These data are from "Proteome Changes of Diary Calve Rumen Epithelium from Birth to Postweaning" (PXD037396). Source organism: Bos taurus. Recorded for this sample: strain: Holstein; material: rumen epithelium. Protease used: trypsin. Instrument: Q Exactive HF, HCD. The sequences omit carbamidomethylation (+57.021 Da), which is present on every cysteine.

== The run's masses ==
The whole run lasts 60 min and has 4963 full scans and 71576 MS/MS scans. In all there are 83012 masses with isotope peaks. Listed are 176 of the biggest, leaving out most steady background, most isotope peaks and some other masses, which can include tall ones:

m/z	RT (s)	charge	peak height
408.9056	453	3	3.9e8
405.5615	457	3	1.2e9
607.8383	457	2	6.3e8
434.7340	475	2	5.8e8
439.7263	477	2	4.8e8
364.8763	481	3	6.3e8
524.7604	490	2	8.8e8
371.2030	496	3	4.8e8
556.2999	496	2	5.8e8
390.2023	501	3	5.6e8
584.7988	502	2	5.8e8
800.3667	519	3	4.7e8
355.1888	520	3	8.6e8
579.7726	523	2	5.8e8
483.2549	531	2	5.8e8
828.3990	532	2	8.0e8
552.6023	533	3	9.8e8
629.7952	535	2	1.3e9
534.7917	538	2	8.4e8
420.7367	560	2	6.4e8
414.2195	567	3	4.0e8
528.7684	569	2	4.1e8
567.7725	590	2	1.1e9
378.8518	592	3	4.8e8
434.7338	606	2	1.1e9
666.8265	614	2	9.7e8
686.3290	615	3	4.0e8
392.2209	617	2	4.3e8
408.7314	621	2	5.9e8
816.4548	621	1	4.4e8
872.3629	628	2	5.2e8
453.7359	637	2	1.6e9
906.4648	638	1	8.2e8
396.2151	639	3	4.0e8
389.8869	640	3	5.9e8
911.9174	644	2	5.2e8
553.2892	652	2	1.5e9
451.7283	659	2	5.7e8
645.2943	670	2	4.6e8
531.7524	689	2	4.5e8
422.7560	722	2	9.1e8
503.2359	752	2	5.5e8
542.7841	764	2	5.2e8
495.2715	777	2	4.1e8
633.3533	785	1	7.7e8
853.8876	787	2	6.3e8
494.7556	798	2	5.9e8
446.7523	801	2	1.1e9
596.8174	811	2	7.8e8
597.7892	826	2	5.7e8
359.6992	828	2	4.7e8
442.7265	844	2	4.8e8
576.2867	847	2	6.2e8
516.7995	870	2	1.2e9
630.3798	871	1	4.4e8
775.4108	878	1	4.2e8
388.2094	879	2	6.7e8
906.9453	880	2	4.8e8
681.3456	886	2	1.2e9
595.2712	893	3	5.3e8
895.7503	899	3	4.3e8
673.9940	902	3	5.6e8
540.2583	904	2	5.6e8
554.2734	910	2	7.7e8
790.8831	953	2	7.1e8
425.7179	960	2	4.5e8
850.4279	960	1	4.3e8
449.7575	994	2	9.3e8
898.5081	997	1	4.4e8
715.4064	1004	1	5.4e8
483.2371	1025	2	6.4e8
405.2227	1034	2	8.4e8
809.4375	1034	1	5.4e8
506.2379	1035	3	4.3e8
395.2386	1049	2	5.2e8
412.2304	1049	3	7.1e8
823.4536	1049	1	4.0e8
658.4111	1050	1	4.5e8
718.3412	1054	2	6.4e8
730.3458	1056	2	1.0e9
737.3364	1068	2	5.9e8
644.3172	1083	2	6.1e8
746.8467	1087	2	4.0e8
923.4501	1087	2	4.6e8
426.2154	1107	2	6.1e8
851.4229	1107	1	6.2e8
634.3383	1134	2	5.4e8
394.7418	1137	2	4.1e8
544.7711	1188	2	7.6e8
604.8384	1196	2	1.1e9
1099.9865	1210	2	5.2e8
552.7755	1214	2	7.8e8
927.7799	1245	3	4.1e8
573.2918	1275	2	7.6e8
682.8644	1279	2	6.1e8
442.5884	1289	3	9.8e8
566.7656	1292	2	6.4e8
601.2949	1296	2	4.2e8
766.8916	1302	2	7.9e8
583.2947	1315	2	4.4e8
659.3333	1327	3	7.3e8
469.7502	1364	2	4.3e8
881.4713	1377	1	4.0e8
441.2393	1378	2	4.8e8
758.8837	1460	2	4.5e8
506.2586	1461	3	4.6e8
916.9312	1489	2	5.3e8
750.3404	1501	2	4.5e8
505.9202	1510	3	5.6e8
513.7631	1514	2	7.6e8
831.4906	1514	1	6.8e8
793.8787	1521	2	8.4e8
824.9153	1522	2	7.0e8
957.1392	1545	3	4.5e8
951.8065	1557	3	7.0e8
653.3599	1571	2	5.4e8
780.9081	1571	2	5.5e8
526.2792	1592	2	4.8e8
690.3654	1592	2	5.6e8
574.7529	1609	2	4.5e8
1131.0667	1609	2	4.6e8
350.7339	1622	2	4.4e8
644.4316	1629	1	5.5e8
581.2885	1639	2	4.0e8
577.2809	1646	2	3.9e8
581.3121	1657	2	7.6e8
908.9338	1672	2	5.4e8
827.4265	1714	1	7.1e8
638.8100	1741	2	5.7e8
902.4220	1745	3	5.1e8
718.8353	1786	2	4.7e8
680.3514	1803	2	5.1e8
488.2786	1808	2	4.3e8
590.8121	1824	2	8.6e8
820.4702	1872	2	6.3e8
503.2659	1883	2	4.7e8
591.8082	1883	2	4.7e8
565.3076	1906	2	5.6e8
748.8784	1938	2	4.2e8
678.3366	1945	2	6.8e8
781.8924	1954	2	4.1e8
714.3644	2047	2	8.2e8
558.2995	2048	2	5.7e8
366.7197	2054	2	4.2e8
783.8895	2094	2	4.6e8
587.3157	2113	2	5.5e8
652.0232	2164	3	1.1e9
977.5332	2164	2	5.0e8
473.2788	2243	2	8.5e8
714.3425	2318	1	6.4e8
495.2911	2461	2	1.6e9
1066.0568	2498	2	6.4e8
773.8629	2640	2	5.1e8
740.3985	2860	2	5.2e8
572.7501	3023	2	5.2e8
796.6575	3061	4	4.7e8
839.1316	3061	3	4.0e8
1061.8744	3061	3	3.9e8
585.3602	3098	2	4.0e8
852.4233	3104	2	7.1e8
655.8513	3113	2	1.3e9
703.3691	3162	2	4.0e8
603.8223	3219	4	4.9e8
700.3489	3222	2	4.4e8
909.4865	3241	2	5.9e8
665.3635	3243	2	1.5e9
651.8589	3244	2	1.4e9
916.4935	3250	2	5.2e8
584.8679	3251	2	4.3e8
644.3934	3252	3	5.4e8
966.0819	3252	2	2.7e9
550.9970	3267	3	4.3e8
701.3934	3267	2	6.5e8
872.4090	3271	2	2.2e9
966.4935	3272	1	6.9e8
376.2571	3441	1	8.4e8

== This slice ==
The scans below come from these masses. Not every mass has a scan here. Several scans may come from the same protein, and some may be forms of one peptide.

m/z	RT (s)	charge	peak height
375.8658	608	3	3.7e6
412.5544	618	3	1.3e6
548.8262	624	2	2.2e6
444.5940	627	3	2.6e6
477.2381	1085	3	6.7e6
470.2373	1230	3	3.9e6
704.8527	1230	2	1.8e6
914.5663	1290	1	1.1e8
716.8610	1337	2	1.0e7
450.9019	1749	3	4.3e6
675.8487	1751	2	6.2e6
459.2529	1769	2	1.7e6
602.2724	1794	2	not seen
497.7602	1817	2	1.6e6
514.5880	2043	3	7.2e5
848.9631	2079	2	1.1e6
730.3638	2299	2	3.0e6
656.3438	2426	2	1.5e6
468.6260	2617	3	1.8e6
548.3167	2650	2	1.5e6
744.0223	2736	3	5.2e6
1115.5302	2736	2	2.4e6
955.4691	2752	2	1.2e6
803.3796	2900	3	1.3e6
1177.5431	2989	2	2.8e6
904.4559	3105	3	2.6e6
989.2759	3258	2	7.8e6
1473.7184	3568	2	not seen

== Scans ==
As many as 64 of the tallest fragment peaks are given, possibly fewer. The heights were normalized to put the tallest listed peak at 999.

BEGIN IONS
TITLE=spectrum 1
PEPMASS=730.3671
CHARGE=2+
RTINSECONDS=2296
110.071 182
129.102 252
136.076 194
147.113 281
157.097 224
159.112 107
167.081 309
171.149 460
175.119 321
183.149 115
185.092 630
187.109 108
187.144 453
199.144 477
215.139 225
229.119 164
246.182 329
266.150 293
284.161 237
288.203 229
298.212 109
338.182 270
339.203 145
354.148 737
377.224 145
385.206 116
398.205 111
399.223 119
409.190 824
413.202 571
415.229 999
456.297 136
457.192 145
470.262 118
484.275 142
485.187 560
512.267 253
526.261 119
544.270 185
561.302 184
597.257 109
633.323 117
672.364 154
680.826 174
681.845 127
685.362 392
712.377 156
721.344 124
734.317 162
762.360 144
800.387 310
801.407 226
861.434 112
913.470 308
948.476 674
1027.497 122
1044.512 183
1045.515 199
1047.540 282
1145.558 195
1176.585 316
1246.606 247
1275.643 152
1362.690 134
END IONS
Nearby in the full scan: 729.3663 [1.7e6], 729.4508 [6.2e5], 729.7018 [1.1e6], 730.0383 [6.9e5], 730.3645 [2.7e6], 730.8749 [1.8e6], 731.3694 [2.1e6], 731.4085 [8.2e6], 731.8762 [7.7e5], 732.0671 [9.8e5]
Candidate sequences:
* PSVEVFEKEPGNK | fairly confident, 90%
Annotated peaks: 147.113 (y1), 415.229 (y4), 544.270 (y5), 672.364 (y6), 801.407 (y7), 948.476 (y8), 1047.540 (y9), 1176.585 (y10), 1275.643 (y11), 1362.690 (y12), 681.845 (y12²⁺), 185.092 (b2), 284.161 (b3), 413.202 (b4), 512.267 (b5), 1045.515 (b9), 129.102 (y1-H2O), 398.205 (y4-NH3), 526.261 (y5-H2O), 167.081 (b2-H2O), 266.150 (b3-H2O), 1027.497 (b9-H2O), 157.097 (a2), 385.206 (a4), 484.275 (a5)

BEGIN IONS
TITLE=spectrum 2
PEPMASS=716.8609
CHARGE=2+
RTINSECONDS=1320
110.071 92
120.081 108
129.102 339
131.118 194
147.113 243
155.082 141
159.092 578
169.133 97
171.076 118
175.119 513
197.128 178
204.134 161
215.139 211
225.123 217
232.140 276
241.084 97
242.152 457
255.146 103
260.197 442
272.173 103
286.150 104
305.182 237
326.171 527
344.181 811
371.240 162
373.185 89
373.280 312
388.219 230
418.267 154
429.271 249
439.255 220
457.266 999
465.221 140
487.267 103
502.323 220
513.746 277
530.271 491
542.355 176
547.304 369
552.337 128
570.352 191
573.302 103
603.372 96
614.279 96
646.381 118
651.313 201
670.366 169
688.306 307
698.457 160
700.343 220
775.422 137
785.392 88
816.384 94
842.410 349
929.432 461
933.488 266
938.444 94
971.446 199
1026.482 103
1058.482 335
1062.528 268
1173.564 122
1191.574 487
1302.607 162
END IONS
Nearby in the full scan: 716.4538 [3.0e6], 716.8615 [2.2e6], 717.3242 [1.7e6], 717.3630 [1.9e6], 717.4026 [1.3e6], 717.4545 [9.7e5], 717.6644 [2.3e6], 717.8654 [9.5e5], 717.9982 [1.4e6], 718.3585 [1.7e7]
Candidate sequences:
* IQEEGTEVELTGK | confident, 99%
Annotated peaks: 147.113 (y1), 204.134 (y2), 305.182 (y3), 418.267 (y4), 547.304 (y5), 646.381 (y6), 775.422 (y7), 388.219 (y7²⁺), 933.488 (y9), 1062.528 (y10), 1191.574 (y11), 242.152 (b2), 129.102 (y1-H2O), 1173.564 (y11-H2O), 1302.607 (y12-NH3), 651.313 (y12-H2O²⁺), 225.123 (b2-NH3), 326.171 (internal-ELT-H2O), 344.181 (internal-ELT)

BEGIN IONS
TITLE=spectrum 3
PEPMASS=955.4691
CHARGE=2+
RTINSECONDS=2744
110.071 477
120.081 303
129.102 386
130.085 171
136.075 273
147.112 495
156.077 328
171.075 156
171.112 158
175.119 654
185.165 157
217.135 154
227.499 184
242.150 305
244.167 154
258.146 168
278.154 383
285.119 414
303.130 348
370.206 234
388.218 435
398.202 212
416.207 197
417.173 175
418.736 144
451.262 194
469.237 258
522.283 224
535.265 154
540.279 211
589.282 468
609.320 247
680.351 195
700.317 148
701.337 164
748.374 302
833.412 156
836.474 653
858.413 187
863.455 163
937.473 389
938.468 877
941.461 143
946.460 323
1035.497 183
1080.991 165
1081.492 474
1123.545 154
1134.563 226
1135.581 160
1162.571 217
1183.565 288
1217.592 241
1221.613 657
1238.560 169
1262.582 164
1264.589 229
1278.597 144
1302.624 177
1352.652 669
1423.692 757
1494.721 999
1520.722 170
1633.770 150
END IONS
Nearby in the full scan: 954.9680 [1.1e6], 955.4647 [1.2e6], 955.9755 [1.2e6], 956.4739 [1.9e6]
Candidate sequences:
* SGTGIAAMSVMRPEMIMK | confident, 99%
Annotated peaks: 147.112 (y1), 278.154 (y2), 522.283 (y4), 748.374 (y6), 1035.497 (y8), 1134.563 (y9), 1221.613 (y10), 1352.652 (y11), 1423.692 (y12), 1494.721 (y13), 303.130 (b4), 416.207 (b5), 1162.571 (b12), 129.102 (y1-H2O), 130.085 (y1-NH3), 285.119 (b4-H2O), 398.202 (b5-H2O), 469.237 (b6-H2O), 540.279 (b7-H2O), 388.218 (a5), 946.460 (precursor-H2O²⁺), 242.150 (internal-GIA)

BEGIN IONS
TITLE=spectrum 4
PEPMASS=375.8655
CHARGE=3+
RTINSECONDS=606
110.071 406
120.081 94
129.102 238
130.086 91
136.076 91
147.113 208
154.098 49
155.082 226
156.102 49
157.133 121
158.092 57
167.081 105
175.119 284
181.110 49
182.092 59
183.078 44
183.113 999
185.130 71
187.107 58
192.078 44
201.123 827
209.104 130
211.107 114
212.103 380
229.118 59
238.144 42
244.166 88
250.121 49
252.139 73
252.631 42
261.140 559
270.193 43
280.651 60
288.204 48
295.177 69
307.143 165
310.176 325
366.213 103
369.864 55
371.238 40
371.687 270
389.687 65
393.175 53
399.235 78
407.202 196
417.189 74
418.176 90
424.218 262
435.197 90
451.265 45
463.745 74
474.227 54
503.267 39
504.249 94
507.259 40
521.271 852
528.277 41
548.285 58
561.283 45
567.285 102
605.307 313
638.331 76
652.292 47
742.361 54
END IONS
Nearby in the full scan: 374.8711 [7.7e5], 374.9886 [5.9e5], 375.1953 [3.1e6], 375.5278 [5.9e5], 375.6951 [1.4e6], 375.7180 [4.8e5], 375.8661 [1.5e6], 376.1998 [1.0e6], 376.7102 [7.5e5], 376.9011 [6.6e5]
Candidate sequences:
* QALAHGLQCK | confident, 99%
Annotated peaks: 147.113 (y1), 307.143 (y2), 435.197 (y3), 548.285 (y4), 605.307 (y5), 742.361 (y6), 371.687 (y6²⁺), 407.202 (y7²⁺), 463.745 (y8²⁺), 129.102 (y1-H2O), 130.086 (y1-NH3), 417.189 (y3-H2O), 418.176 (y3-NH3), 182.092 (b2-H2O), 183.078 (b2-NH3), 295.177 (b3-H2O), 366.213 (b4-H2O), 503.267 (b5-H2O), 504.249 (b5-NH3), 252.139 (b5-H2O²⁺), 252.631 (b5-NH3²⁺), 561.283 (b6-NH3), 280.651 (b6-H2O²⁺), 369.864 (precursor-H2O³⁺), 110.071 (imm(H))

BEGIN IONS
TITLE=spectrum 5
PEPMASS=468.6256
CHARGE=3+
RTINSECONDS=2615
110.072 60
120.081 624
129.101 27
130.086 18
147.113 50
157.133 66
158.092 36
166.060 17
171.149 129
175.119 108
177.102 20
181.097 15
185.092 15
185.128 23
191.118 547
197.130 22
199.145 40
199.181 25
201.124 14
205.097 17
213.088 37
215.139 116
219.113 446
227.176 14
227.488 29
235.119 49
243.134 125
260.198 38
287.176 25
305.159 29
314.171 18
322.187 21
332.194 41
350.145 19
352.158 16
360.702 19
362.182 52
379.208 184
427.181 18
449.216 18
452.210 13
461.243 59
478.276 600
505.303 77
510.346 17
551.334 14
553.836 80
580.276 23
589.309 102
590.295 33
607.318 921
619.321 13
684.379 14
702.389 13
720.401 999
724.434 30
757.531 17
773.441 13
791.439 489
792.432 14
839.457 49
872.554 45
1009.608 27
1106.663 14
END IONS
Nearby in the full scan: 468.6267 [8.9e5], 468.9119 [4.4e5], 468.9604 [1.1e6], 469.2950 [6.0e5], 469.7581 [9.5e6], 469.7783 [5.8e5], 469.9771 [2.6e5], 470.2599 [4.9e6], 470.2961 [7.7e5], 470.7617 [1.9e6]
Candidate sequences:
* VVVPHDVALTILK | fairly confident, 90%
Annotated peaks: 147.113 (y1), 260.198 (y2), 757.531 (y7), 872.554 (y8), 1009.608 (y9), 505.303 (y9²⁺), 1106.663 (y10), 553.836 (y10²⁺), 199.145 (b2), 129.101 (y1-H2O), 130.086 (y1-NH3), 171.149 (a2), 110.072 (imm(H))

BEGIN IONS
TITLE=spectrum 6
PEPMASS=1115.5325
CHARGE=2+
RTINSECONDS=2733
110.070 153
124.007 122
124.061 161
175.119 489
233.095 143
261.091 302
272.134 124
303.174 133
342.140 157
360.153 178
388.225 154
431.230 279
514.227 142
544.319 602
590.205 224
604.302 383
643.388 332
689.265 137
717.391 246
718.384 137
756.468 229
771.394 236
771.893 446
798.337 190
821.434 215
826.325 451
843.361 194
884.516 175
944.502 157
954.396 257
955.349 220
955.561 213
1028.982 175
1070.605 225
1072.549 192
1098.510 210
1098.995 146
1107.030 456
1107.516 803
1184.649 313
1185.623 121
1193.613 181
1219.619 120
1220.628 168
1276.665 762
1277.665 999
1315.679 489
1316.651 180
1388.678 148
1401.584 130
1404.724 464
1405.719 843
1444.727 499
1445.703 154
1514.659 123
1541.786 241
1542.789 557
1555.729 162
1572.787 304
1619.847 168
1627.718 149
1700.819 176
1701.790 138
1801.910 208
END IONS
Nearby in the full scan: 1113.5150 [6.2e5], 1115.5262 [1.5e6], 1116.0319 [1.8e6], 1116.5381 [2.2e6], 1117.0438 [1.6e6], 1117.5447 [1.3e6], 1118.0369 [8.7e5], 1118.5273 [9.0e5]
Candidate sequences:
* SSGGGEDVHQGFQNLLSEVNR | confident, 99%
Annotated peaks: 175.119 (y1), 388.225 (y3), 604.302 (y5), 717.391 (y6), 944.502 (y8), 1219.619 (y10), 1276.665 (y11), 1404.724 (y12), 1541.786 (y13), 771.394 (y13²⁺), 590.205 (b7), 689.265 (b8), 826.325 (b9), 954.396 (b10), 272.134 (y2-NH3), 798.337 (a9), 1107.030 (precursor-NH3²⁺), 110.070 (imm(H)), 1220.628 (y10 isotope), 1277.665 (y11 isotope)

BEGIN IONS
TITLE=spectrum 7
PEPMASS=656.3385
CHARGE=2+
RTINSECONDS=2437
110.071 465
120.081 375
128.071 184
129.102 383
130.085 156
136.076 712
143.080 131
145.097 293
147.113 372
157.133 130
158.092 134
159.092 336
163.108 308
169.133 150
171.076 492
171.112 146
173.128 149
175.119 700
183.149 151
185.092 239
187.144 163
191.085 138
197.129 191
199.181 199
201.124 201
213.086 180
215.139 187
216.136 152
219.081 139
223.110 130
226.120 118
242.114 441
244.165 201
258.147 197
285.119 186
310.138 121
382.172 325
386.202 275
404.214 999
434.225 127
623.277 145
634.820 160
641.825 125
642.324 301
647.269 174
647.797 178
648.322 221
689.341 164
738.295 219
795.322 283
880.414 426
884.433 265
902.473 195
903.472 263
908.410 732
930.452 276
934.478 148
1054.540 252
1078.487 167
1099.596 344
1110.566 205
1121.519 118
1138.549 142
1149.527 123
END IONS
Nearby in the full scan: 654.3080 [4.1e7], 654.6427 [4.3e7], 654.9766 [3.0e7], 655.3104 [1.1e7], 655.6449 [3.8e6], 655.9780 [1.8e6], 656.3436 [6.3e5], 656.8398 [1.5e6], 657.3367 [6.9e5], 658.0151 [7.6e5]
Candidate sequences:
* SGIGLSSYLSAEK | fairly confident, 90%
Annotated peaks: 147.113 (y1), 434.225 (y4), 884.433 (y8), 1054.540 (y10), 258.147 (b3), 129.102 (y1-H2O), 130.085 (y1-NH3), 136.076 (imm(Y))

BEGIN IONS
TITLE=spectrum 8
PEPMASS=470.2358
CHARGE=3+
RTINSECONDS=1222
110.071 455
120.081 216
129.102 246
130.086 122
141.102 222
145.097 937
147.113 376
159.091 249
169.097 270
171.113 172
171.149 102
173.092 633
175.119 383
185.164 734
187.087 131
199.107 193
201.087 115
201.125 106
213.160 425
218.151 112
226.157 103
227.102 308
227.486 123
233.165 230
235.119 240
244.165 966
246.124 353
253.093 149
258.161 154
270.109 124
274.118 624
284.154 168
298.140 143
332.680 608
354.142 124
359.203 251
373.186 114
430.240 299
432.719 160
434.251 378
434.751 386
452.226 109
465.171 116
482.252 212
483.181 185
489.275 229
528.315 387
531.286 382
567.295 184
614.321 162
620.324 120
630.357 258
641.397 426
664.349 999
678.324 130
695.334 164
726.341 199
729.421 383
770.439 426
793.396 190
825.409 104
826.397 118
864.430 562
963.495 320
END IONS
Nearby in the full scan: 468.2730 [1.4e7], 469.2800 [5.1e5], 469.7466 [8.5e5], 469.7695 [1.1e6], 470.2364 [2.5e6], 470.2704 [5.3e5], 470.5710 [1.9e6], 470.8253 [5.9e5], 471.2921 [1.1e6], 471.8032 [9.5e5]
Candidate sequences:
* TASWVAEPHAPSR | confident, 99%
Annotated peaks: 175.119 (y1), 359.203 (y3), 430.240 (y4), 567.295 (y5), 284.154 (y5²⁺), 664.349 (y6), 332.680 (y6²⁺), 793.396 (y7), 864.430 (y8), 432.719 (y8²⁺), 963.495 (y9), 482.252 (y9²⁺), 173.092 (b2), 145.097 (a2), 373.186 (internal-SWV), 110.071 (imm(H)), 159.091 (imm(W))
Likely interfering peptide: APELGGPGLK (2+, m/z 469.77): 147.113 (y1), 169.097 (b2), 298.140 (b3), 528.315 (y6), 641.397 (y7), 770.439 (y8)

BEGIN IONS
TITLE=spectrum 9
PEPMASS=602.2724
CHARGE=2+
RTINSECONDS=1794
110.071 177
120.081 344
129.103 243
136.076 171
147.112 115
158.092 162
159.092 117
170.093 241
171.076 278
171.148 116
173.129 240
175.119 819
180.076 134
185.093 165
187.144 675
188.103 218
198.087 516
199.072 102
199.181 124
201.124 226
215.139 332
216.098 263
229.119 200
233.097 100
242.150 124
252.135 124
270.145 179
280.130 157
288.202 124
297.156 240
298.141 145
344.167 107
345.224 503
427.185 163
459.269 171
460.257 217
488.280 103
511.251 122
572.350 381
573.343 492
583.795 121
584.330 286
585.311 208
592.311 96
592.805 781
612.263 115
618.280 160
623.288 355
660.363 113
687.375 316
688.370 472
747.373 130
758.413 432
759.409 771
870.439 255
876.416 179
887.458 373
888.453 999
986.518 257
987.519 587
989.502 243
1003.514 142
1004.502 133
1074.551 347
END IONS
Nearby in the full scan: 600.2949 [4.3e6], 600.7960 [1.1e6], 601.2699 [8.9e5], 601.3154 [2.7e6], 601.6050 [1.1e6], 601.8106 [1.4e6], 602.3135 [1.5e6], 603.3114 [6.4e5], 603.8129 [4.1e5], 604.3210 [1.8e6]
Candidate sequences:
* EMFDAVSYNK | tentative, 60%
Annotated peaks: 147.112 (y1), 511.251 (y4), 129.103 (y1-H2O), 592.311 (y5-H2O), 233.097 (a2), 120.081 (imm(F)), 136.076 (imm(Y))

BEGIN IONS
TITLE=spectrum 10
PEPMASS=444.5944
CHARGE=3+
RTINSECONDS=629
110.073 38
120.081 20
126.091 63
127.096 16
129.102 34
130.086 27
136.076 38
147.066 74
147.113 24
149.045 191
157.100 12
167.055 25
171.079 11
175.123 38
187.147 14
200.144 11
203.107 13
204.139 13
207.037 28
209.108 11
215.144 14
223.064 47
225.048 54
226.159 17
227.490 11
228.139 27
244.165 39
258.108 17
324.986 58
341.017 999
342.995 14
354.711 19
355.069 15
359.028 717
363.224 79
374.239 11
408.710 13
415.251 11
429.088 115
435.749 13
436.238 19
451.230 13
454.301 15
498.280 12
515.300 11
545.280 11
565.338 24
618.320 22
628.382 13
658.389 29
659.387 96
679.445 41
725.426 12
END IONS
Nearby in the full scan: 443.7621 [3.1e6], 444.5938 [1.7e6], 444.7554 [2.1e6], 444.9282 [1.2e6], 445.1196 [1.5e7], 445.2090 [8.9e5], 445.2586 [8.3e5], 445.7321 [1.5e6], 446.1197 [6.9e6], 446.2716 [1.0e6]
Candidate sequences:
* TTLEAHPKPLPK | fairly confident, 90%
Annotated peaks: 147.113 (y1), 244.165 (y2), 454.301 (y4), 679.445 (y6), 565.338 (y10²⁺), 129.102 (y1-H2O), 130.086 (y1-NH3), 110.073 (imm(H))

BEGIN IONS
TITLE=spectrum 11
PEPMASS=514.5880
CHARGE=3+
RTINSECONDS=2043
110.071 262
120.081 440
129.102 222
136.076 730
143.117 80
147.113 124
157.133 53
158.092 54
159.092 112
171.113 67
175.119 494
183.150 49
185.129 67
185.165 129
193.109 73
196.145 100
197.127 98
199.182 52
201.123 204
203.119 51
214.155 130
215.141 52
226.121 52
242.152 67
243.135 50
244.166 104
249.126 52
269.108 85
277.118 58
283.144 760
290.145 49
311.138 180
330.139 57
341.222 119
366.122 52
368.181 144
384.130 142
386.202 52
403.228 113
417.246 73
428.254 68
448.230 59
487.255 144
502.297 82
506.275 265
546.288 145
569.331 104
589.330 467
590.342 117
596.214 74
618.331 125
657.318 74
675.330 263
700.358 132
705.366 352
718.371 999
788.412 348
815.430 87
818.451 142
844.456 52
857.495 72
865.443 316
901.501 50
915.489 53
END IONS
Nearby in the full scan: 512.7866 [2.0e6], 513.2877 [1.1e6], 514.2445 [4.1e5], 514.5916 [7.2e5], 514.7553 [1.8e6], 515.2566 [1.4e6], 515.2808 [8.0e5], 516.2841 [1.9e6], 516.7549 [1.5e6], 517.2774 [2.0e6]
Candidate sequences:
* HMDPDKLSGLWSR | confident, 99%
Annotated peaks: 175.119 (y1), 448.230 (y3), 618.331 (y5), 705.366 (y6), 818.451 (y7), 269.108 (b2), 384.130 (b3), 596.214 (b5), 158.092 (y1-NH3), 366.122 (b3-H2O), 110.071 (imm(H)), 159.092 (imm(W))

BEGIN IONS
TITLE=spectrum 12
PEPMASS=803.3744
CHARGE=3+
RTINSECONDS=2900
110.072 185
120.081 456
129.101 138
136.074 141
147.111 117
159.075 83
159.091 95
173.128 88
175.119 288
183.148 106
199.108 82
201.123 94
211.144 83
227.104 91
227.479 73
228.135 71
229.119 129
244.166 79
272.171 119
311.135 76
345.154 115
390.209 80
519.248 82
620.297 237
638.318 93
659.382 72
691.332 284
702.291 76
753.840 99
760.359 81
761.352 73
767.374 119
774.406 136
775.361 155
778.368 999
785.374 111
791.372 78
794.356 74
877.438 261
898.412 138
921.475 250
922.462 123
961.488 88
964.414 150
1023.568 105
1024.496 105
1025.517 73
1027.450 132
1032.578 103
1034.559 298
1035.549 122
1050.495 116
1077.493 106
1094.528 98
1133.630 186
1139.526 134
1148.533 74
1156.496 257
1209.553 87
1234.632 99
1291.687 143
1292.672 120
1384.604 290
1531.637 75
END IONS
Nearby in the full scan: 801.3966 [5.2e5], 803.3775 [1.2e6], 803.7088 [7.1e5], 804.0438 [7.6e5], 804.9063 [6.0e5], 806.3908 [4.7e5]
Candidate sequences:
* KFYQAEMEELDFVSATEQSR | confident, 99%
Annotated peaks: 175.119 (y1), 390.209 (y3), 519.248 (y4), 620.297 (y5), 691.332 (y6), 778.368 (y7), 877.438 (y8), 1024.496 (y9), 1139.526 (y10), 638.318 (b5), 767.374 (b6), 898.412 (b7), 1027.450 (b8), 1156.496 (b9), 1384.604 (b11), 760.359 (y7-H2O), 761.352 (y7-NH3), 159.075 (internal-SA), 201.123 (internal-LD-CO), 229.119 (internal-LD), 120.081 (imm(F)), 136.074 (imm(Y))

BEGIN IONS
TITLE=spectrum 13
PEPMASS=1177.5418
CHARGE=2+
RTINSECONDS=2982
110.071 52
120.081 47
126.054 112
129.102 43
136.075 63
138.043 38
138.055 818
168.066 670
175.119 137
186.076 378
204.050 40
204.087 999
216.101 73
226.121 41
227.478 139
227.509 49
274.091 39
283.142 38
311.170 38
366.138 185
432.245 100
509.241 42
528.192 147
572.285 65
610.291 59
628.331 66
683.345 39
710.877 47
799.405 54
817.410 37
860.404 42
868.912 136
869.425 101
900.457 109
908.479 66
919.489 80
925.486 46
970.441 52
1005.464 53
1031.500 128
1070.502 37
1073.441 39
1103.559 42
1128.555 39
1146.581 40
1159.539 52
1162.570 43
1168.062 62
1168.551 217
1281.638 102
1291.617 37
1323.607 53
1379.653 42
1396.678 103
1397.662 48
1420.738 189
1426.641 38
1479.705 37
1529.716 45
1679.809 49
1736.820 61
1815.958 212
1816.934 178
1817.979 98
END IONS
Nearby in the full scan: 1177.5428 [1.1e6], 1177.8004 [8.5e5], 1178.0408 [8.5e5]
Candidate sequences:
* SQEASDGPWDLHMTQVSYFR | fairly confident, 90%
Annotated peaks: 175.119 (y1), 572.285 (y4), 799.405 (y6), 900.457 (y7), 1031.500 (y8), 1168.551 (y9), 1281.638 (y10), 1396.678 (y11), 1679.809 (y13), 1736.820 (y14), 868.912 (y14²⁺), 1005.464 (y17²⁺), 216.101 (b2), 1379.653 (y11-NH3), 860.404 (y14-NH3²⁺), 110.071 (imm(H)), 120.081 (imm(F)), 136.075 (imm(Y))

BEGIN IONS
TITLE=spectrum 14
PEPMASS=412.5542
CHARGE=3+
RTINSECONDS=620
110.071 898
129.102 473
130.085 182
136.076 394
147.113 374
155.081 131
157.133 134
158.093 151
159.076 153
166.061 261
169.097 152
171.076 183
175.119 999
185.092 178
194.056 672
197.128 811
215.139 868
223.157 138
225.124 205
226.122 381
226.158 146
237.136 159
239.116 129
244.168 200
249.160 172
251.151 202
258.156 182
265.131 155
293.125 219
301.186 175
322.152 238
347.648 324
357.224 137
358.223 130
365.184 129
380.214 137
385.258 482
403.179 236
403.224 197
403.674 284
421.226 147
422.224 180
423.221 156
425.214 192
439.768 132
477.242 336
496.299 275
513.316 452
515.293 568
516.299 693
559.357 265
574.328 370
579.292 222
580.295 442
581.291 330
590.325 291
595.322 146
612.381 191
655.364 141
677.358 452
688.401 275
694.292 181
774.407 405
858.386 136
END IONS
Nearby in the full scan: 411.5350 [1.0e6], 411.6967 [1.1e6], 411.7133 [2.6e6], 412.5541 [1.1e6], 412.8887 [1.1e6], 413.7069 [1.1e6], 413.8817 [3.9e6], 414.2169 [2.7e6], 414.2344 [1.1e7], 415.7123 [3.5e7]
Candidate sequences:
* PQVHPSLSSQR | confident, 99%
Annotated peaks: 175.119 (y1), 477.242 (y4), 590.325 (y5), 677.358 (y6), 774.407 (y7), 226.122 (b2), 380.214 (b7²⁺), 158.093 (y1-NH3), 322.152 (internal-HPS), 110.071 (imm(H))

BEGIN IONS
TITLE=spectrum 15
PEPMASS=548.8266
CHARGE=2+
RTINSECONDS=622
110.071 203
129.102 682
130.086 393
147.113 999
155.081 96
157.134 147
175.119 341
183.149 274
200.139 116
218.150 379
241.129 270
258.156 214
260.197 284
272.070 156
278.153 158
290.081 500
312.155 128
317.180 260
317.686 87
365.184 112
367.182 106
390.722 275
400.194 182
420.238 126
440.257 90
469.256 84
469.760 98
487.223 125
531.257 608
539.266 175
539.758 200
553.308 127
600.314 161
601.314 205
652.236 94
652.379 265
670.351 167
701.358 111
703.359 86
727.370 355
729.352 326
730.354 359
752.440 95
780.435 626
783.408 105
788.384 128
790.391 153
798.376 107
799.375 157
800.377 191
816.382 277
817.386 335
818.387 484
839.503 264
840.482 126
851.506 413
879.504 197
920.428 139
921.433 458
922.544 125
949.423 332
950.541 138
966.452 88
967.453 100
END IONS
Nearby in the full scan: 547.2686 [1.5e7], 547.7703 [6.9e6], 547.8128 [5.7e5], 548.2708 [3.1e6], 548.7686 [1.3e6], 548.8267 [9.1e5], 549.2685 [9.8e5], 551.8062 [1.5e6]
Candidate sequences:
* TRPPTVQVAK | confident, 99%
Annotated peaks: 147.113 (y1), 218.150 (y2), 839.503 (y8), 258.156 (b2), 553.308 (b5), 652.379 (b6), 780.435 (b7), 390.722 (b7²⁺), 879.504 (b8), 440.257 (b8²⁺), 950.541 (b9), 129.102 (y1-H2O), 130.086 (y1-NH3), 200.139 (y2-H2O), 241.129 (b2-NH3), 317.686 (b6-H2O²⁺), 752.440 (a7), 851.506 (a8), 922.544 (a9)

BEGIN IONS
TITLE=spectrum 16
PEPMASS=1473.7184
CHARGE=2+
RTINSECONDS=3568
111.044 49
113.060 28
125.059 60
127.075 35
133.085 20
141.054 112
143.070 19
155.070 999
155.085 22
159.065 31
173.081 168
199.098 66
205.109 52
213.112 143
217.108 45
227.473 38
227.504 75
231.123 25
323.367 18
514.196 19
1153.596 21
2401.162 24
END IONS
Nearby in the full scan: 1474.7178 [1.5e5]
Candidate sequences: no confident match

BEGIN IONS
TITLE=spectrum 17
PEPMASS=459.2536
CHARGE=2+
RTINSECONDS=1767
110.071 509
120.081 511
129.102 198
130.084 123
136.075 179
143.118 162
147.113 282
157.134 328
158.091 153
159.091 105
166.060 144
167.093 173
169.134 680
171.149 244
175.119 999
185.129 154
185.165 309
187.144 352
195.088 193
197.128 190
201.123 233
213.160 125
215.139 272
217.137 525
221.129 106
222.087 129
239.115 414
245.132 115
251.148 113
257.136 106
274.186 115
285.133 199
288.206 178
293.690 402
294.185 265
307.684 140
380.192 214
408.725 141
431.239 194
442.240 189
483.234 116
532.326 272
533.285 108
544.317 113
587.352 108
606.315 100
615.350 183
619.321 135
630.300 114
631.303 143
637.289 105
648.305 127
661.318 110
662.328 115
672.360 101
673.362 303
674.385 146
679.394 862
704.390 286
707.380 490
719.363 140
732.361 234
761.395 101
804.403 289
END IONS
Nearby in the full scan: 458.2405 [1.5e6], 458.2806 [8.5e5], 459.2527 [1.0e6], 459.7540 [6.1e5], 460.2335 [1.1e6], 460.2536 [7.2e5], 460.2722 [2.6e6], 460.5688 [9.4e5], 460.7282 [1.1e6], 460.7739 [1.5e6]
Candidate sequences:
* THFLLMR | confident, 98%
Annotated peaks: 175.119 (y1), 532.326 (y4), 679.394 (y5), 408.725 (y6²⁺), 239.115 (b2), 158.091 (y1-NH3), 110.071 (imm(H)), 120.081 (imm(F))

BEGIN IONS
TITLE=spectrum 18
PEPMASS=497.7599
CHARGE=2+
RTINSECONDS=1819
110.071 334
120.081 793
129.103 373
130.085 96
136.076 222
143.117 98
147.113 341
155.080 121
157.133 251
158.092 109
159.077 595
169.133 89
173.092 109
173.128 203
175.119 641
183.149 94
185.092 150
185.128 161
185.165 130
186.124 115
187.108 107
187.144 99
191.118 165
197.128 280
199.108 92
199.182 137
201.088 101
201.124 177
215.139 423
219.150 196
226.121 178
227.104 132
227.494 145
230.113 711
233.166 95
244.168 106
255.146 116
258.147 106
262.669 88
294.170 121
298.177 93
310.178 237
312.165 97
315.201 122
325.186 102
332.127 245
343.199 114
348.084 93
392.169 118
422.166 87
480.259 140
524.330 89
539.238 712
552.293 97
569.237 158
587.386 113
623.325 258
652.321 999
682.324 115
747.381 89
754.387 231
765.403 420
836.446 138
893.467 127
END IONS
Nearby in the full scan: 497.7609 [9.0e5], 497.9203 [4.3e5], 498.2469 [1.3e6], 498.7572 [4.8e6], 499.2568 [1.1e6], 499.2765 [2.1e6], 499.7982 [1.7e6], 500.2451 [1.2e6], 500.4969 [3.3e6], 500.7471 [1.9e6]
Candidate sequences:
* TGAILFCGR | confident, 99%
Annotated peaks: 175.119 (y1), 392.169 (y3), 539.238 (y4), 652.321 (y5), 765.403 (y6), 836.446 (y7), 893.467 (y8), 159.077 (b2), 230.113 (b3), 343.199 (b4), 158.092 (y1-NH3), 325.186 (b4-H2O), 315.201 (a4), 157.133 (internal-AI-CO), 185.128 (internal-AI), 120.081 (imm(F))

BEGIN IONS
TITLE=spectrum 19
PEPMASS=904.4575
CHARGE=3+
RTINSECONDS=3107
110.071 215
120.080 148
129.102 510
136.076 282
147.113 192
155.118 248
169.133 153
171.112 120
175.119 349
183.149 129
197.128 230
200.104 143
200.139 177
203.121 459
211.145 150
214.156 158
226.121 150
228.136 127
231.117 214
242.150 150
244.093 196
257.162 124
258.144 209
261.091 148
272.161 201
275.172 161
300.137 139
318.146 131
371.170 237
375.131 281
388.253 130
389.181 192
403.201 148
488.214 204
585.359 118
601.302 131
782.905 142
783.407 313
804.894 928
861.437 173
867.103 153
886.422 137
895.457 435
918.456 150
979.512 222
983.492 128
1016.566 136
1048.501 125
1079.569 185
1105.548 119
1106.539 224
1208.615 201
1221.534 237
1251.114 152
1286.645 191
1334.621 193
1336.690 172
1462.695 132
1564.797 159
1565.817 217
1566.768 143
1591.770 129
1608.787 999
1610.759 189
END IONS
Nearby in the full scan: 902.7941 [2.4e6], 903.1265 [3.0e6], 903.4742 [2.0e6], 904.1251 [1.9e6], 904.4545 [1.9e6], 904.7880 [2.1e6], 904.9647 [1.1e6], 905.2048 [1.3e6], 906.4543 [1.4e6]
Candidate sequences:
* VMSAILMENIPGSENHEDIELLQK with an M+1 precursor | fairly confident, 90%
Annotated peaks: 147.113 (y1), 275.172 (y2), 388.253 (y3), 1608.787 (y14), 804.894 (y14²⁺), 861.437 (y15²⁺), 918.456 (y16²⁺), 1048.501 (y18²⁺), 231.117 (b2), 318.146 (b3), 389.181 (b4), 129.102 (y1-H2O), 257.162 (y2-H2O), 258.144 (y2-NH3), 1591.770 (y14-NH3), 300.137 (b3-H2O), 371.170 (b4-H2O), 203.121 (a2), 272.161 (internal-SAI), 375.131 (internal-MEN), 403.201 (internal-MSAI), 488.214 (internal-LMEN), 110.071 (imm(H))

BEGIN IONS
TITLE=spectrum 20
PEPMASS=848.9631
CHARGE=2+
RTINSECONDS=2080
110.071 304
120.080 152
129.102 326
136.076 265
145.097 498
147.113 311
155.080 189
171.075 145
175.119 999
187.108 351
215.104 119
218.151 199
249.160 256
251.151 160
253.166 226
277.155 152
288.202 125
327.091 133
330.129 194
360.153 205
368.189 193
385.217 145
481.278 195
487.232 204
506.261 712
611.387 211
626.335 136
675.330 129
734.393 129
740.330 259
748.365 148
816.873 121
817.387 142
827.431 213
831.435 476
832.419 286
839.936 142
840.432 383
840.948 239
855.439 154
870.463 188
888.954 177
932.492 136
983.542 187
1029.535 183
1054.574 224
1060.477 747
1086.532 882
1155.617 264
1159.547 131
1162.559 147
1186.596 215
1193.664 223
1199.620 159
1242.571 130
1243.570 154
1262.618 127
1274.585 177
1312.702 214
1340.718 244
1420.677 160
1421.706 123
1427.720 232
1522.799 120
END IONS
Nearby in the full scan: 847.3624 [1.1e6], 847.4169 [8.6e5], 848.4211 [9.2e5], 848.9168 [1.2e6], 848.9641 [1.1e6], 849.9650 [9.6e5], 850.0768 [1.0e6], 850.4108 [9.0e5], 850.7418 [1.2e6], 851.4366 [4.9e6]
Candidate sequences:
* IRDLLPANSVNPMTR | fairly confident, 90%
Annotated peaks: 175.119 (y1), 1086.532 (y10), 1199.620 (y11), 1312.702 (y12), 1427.720 (y13), 385.217 (b3), 611.387 (b5), 1193.664 (b11), 1522.799 (b14), 487.232 (y4-NH3), 253.166 (b2-NH3), 368.189 (b3-NH3), 481.278 (b4-NH3)

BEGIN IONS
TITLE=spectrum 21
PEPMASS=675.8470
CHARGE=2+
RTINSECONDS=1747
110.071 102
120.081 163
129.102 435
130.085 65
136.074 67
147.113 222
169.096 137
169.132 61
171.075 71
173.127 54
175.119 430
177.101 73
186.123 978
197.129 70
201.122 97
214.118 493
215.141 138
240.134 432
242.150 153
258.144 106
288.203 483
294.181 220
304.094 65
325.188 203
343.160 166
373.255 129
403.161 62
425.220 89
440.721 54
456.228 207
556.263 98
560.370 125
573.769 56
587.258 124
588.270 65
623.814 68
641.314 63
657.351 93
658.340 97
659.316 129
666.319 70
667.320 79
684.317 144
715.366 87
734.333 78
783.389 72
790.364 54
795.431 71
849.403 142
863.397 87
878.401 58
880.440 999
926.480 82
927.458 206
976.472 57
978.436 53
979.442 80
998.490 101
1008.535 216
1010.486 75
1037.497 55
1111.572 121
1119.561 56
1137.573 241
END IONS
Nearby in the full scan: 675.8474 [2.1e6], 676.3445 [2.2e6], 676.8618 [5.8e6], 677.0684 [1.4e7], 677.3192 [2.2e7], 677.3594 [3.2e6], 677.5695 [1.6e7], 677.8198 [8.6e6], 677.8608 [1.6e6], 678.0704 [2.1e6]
Candidate sequences:
* NVEKPVQMMFK | confident, 99%
Annotated peaks: 147.113 (y1), 294.181 (y2), 425.220 (y3), 556.263 (y4), 684.317 (y5), 783.389 (y6), 880.440 (y7), 440.721 (y7²⁺), 1008.535 (y8), 1137.573 (y9), 214.118 (b2), 343.160 (b3), 795.431 (b7), 926.480 (b8), 129.102 (y1-H2O), 130.085 (y1-NH3), 1119.561 (y9-H2O), 325.188 (b6-H2O²⁺), 186.123 (a2), 169.132 (internal-PV-CO), 197.129 (internal-PV), 240.134 (internal-EK-H2O), 258.144 (internal-EK), 456.228 (internal-PVQM), 734.333 (internal-PVQMMF), 120.081 (imm(F))

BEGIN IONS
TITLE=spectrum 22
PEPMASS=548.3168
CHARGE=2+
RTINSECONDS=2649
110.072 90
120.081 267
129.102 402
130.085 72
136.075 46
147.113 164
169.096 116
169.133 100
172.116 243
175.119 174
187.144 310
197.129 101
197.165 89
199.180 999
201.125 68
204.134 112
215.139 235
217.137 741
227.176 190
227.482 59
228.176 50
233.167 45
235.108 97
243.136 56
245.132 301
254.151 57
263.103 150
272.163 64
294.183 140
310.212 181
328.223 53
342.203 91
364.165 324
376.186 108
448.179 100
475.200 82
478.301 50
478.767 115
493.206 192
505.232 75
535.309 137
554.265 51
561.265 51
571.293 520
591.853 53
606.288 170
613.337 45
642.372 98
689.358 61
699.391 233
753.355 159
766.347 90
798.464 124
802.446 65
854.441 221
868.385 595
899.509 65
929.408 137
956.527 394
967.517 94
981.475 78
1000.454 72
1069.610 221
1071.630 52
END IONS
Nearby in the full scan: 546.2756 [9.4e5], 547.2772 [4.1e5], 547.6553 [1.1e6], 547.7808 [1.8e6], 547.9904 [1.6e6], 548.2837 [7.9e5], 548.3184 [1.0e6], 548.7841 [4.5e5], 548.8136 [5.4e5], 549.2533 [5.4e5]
Candidate sequences:
* KINFDALFK | fairly confident, 90%
Annotated peaks: 147.113 (y1), 294.183 (y2), 478.301 (y4), 854.441 (y7), 967.517 (y8), 689.358 (b6), 802.446 (b7), 129.102 (y1-H2O), 130.085 (y1-NH3), 120.081 (imm(F))

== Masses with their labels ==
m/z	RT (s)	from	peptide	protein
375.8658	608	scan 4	QALAHGLQCK	ACO2
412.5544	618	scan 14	PQVHPSLSSQR	SARG
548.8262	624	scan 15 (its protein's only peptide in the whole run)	TRPPTVQVAK	BOLA-DMB (rests on one peptide)
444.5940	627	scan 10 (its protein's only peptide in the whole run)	TTLEAHPKPLPK	NUP214 (rests on one peptide)
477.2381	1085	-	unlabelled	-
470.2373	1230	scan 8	TASWVAEPHAPSR	PROCR
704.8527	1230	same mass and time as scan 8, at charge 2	TASWVAEPHAPSR	PROCR
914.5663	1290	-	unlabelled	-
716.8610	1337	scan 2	IQEEGTEVELTGK	A2M
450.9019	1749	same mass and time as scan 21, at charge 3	NVEKPVQMMFK	SERPINB6
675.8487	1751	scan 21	NVEKPVQMMFK	SERPINB6
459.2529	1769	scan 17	THFLLMR	MYO1B
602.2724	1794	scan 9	EMFDAVSYNK (uncertain)	ERAP2, if the peptide is right
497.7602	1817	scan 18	TGAILFCGR	SERPINB6
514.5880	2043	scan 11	HMDPDKLSGLWSR	TOR1AIP1
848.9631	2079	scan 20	IRDLLPANSVNPMTR	SERPINB6
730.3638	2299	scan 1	PSVEVFEKEPGNK	PRDX5
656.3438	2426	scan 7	SGIGLSSYLSAEK	SARG
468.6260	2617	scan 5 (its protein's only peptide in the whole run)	VVVPHDVALTILK	HSPA12B (rests on one peptide)
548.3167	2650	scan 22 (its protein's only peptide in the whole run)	KINFDALFK	TMBIM6 (rests on one peptide)
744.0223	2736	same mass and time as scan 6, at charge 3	SSGGGEDVHQGFQNLLSEVNR	SERPINB6
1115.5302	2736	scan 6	SSGGGEDVHQGFQNLLSEVNR	SERPINB6
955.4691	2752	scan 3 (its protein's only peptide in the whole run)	SGTGIAAMSVMRPEMIMK	ATP6V0C (rests on one peptide)
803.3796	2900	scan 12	KFYQAEMEELDFVSATEQSR	SERPINB6
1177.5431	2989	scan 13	SQEASDGPWDLHMTQVSYFR	PROCR
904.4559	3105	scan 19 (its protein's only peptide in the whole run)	VMSAILMENIPGSENHEDIELLQK with an M+1 precursor	TOM1L1 (rests on one peptide)
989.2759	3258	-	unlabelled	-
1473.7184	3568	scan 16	unlabelled	-

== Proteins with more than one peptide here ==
- Scans 6, 12, 18, 20 and 21: 5 peptides of Serpin B6 (SERPINB6, O02739). These scans cover residues 62-82, 113-132, 147-161, 193-203 and 366-374 of its 378 residues.
- Scans 7 and 14: 2 peptides of Specifically androgen-regulated gene protein (SARG, A5D7K1). These scans cover residues 227-237 and 483-495 of its 597 residues.
- Scans 8 and 13: 2 peptides of Endothelial protein C receptor (PROCR, Q28105). These scans cover residues 20-39 and 149-161 of its 241 residues.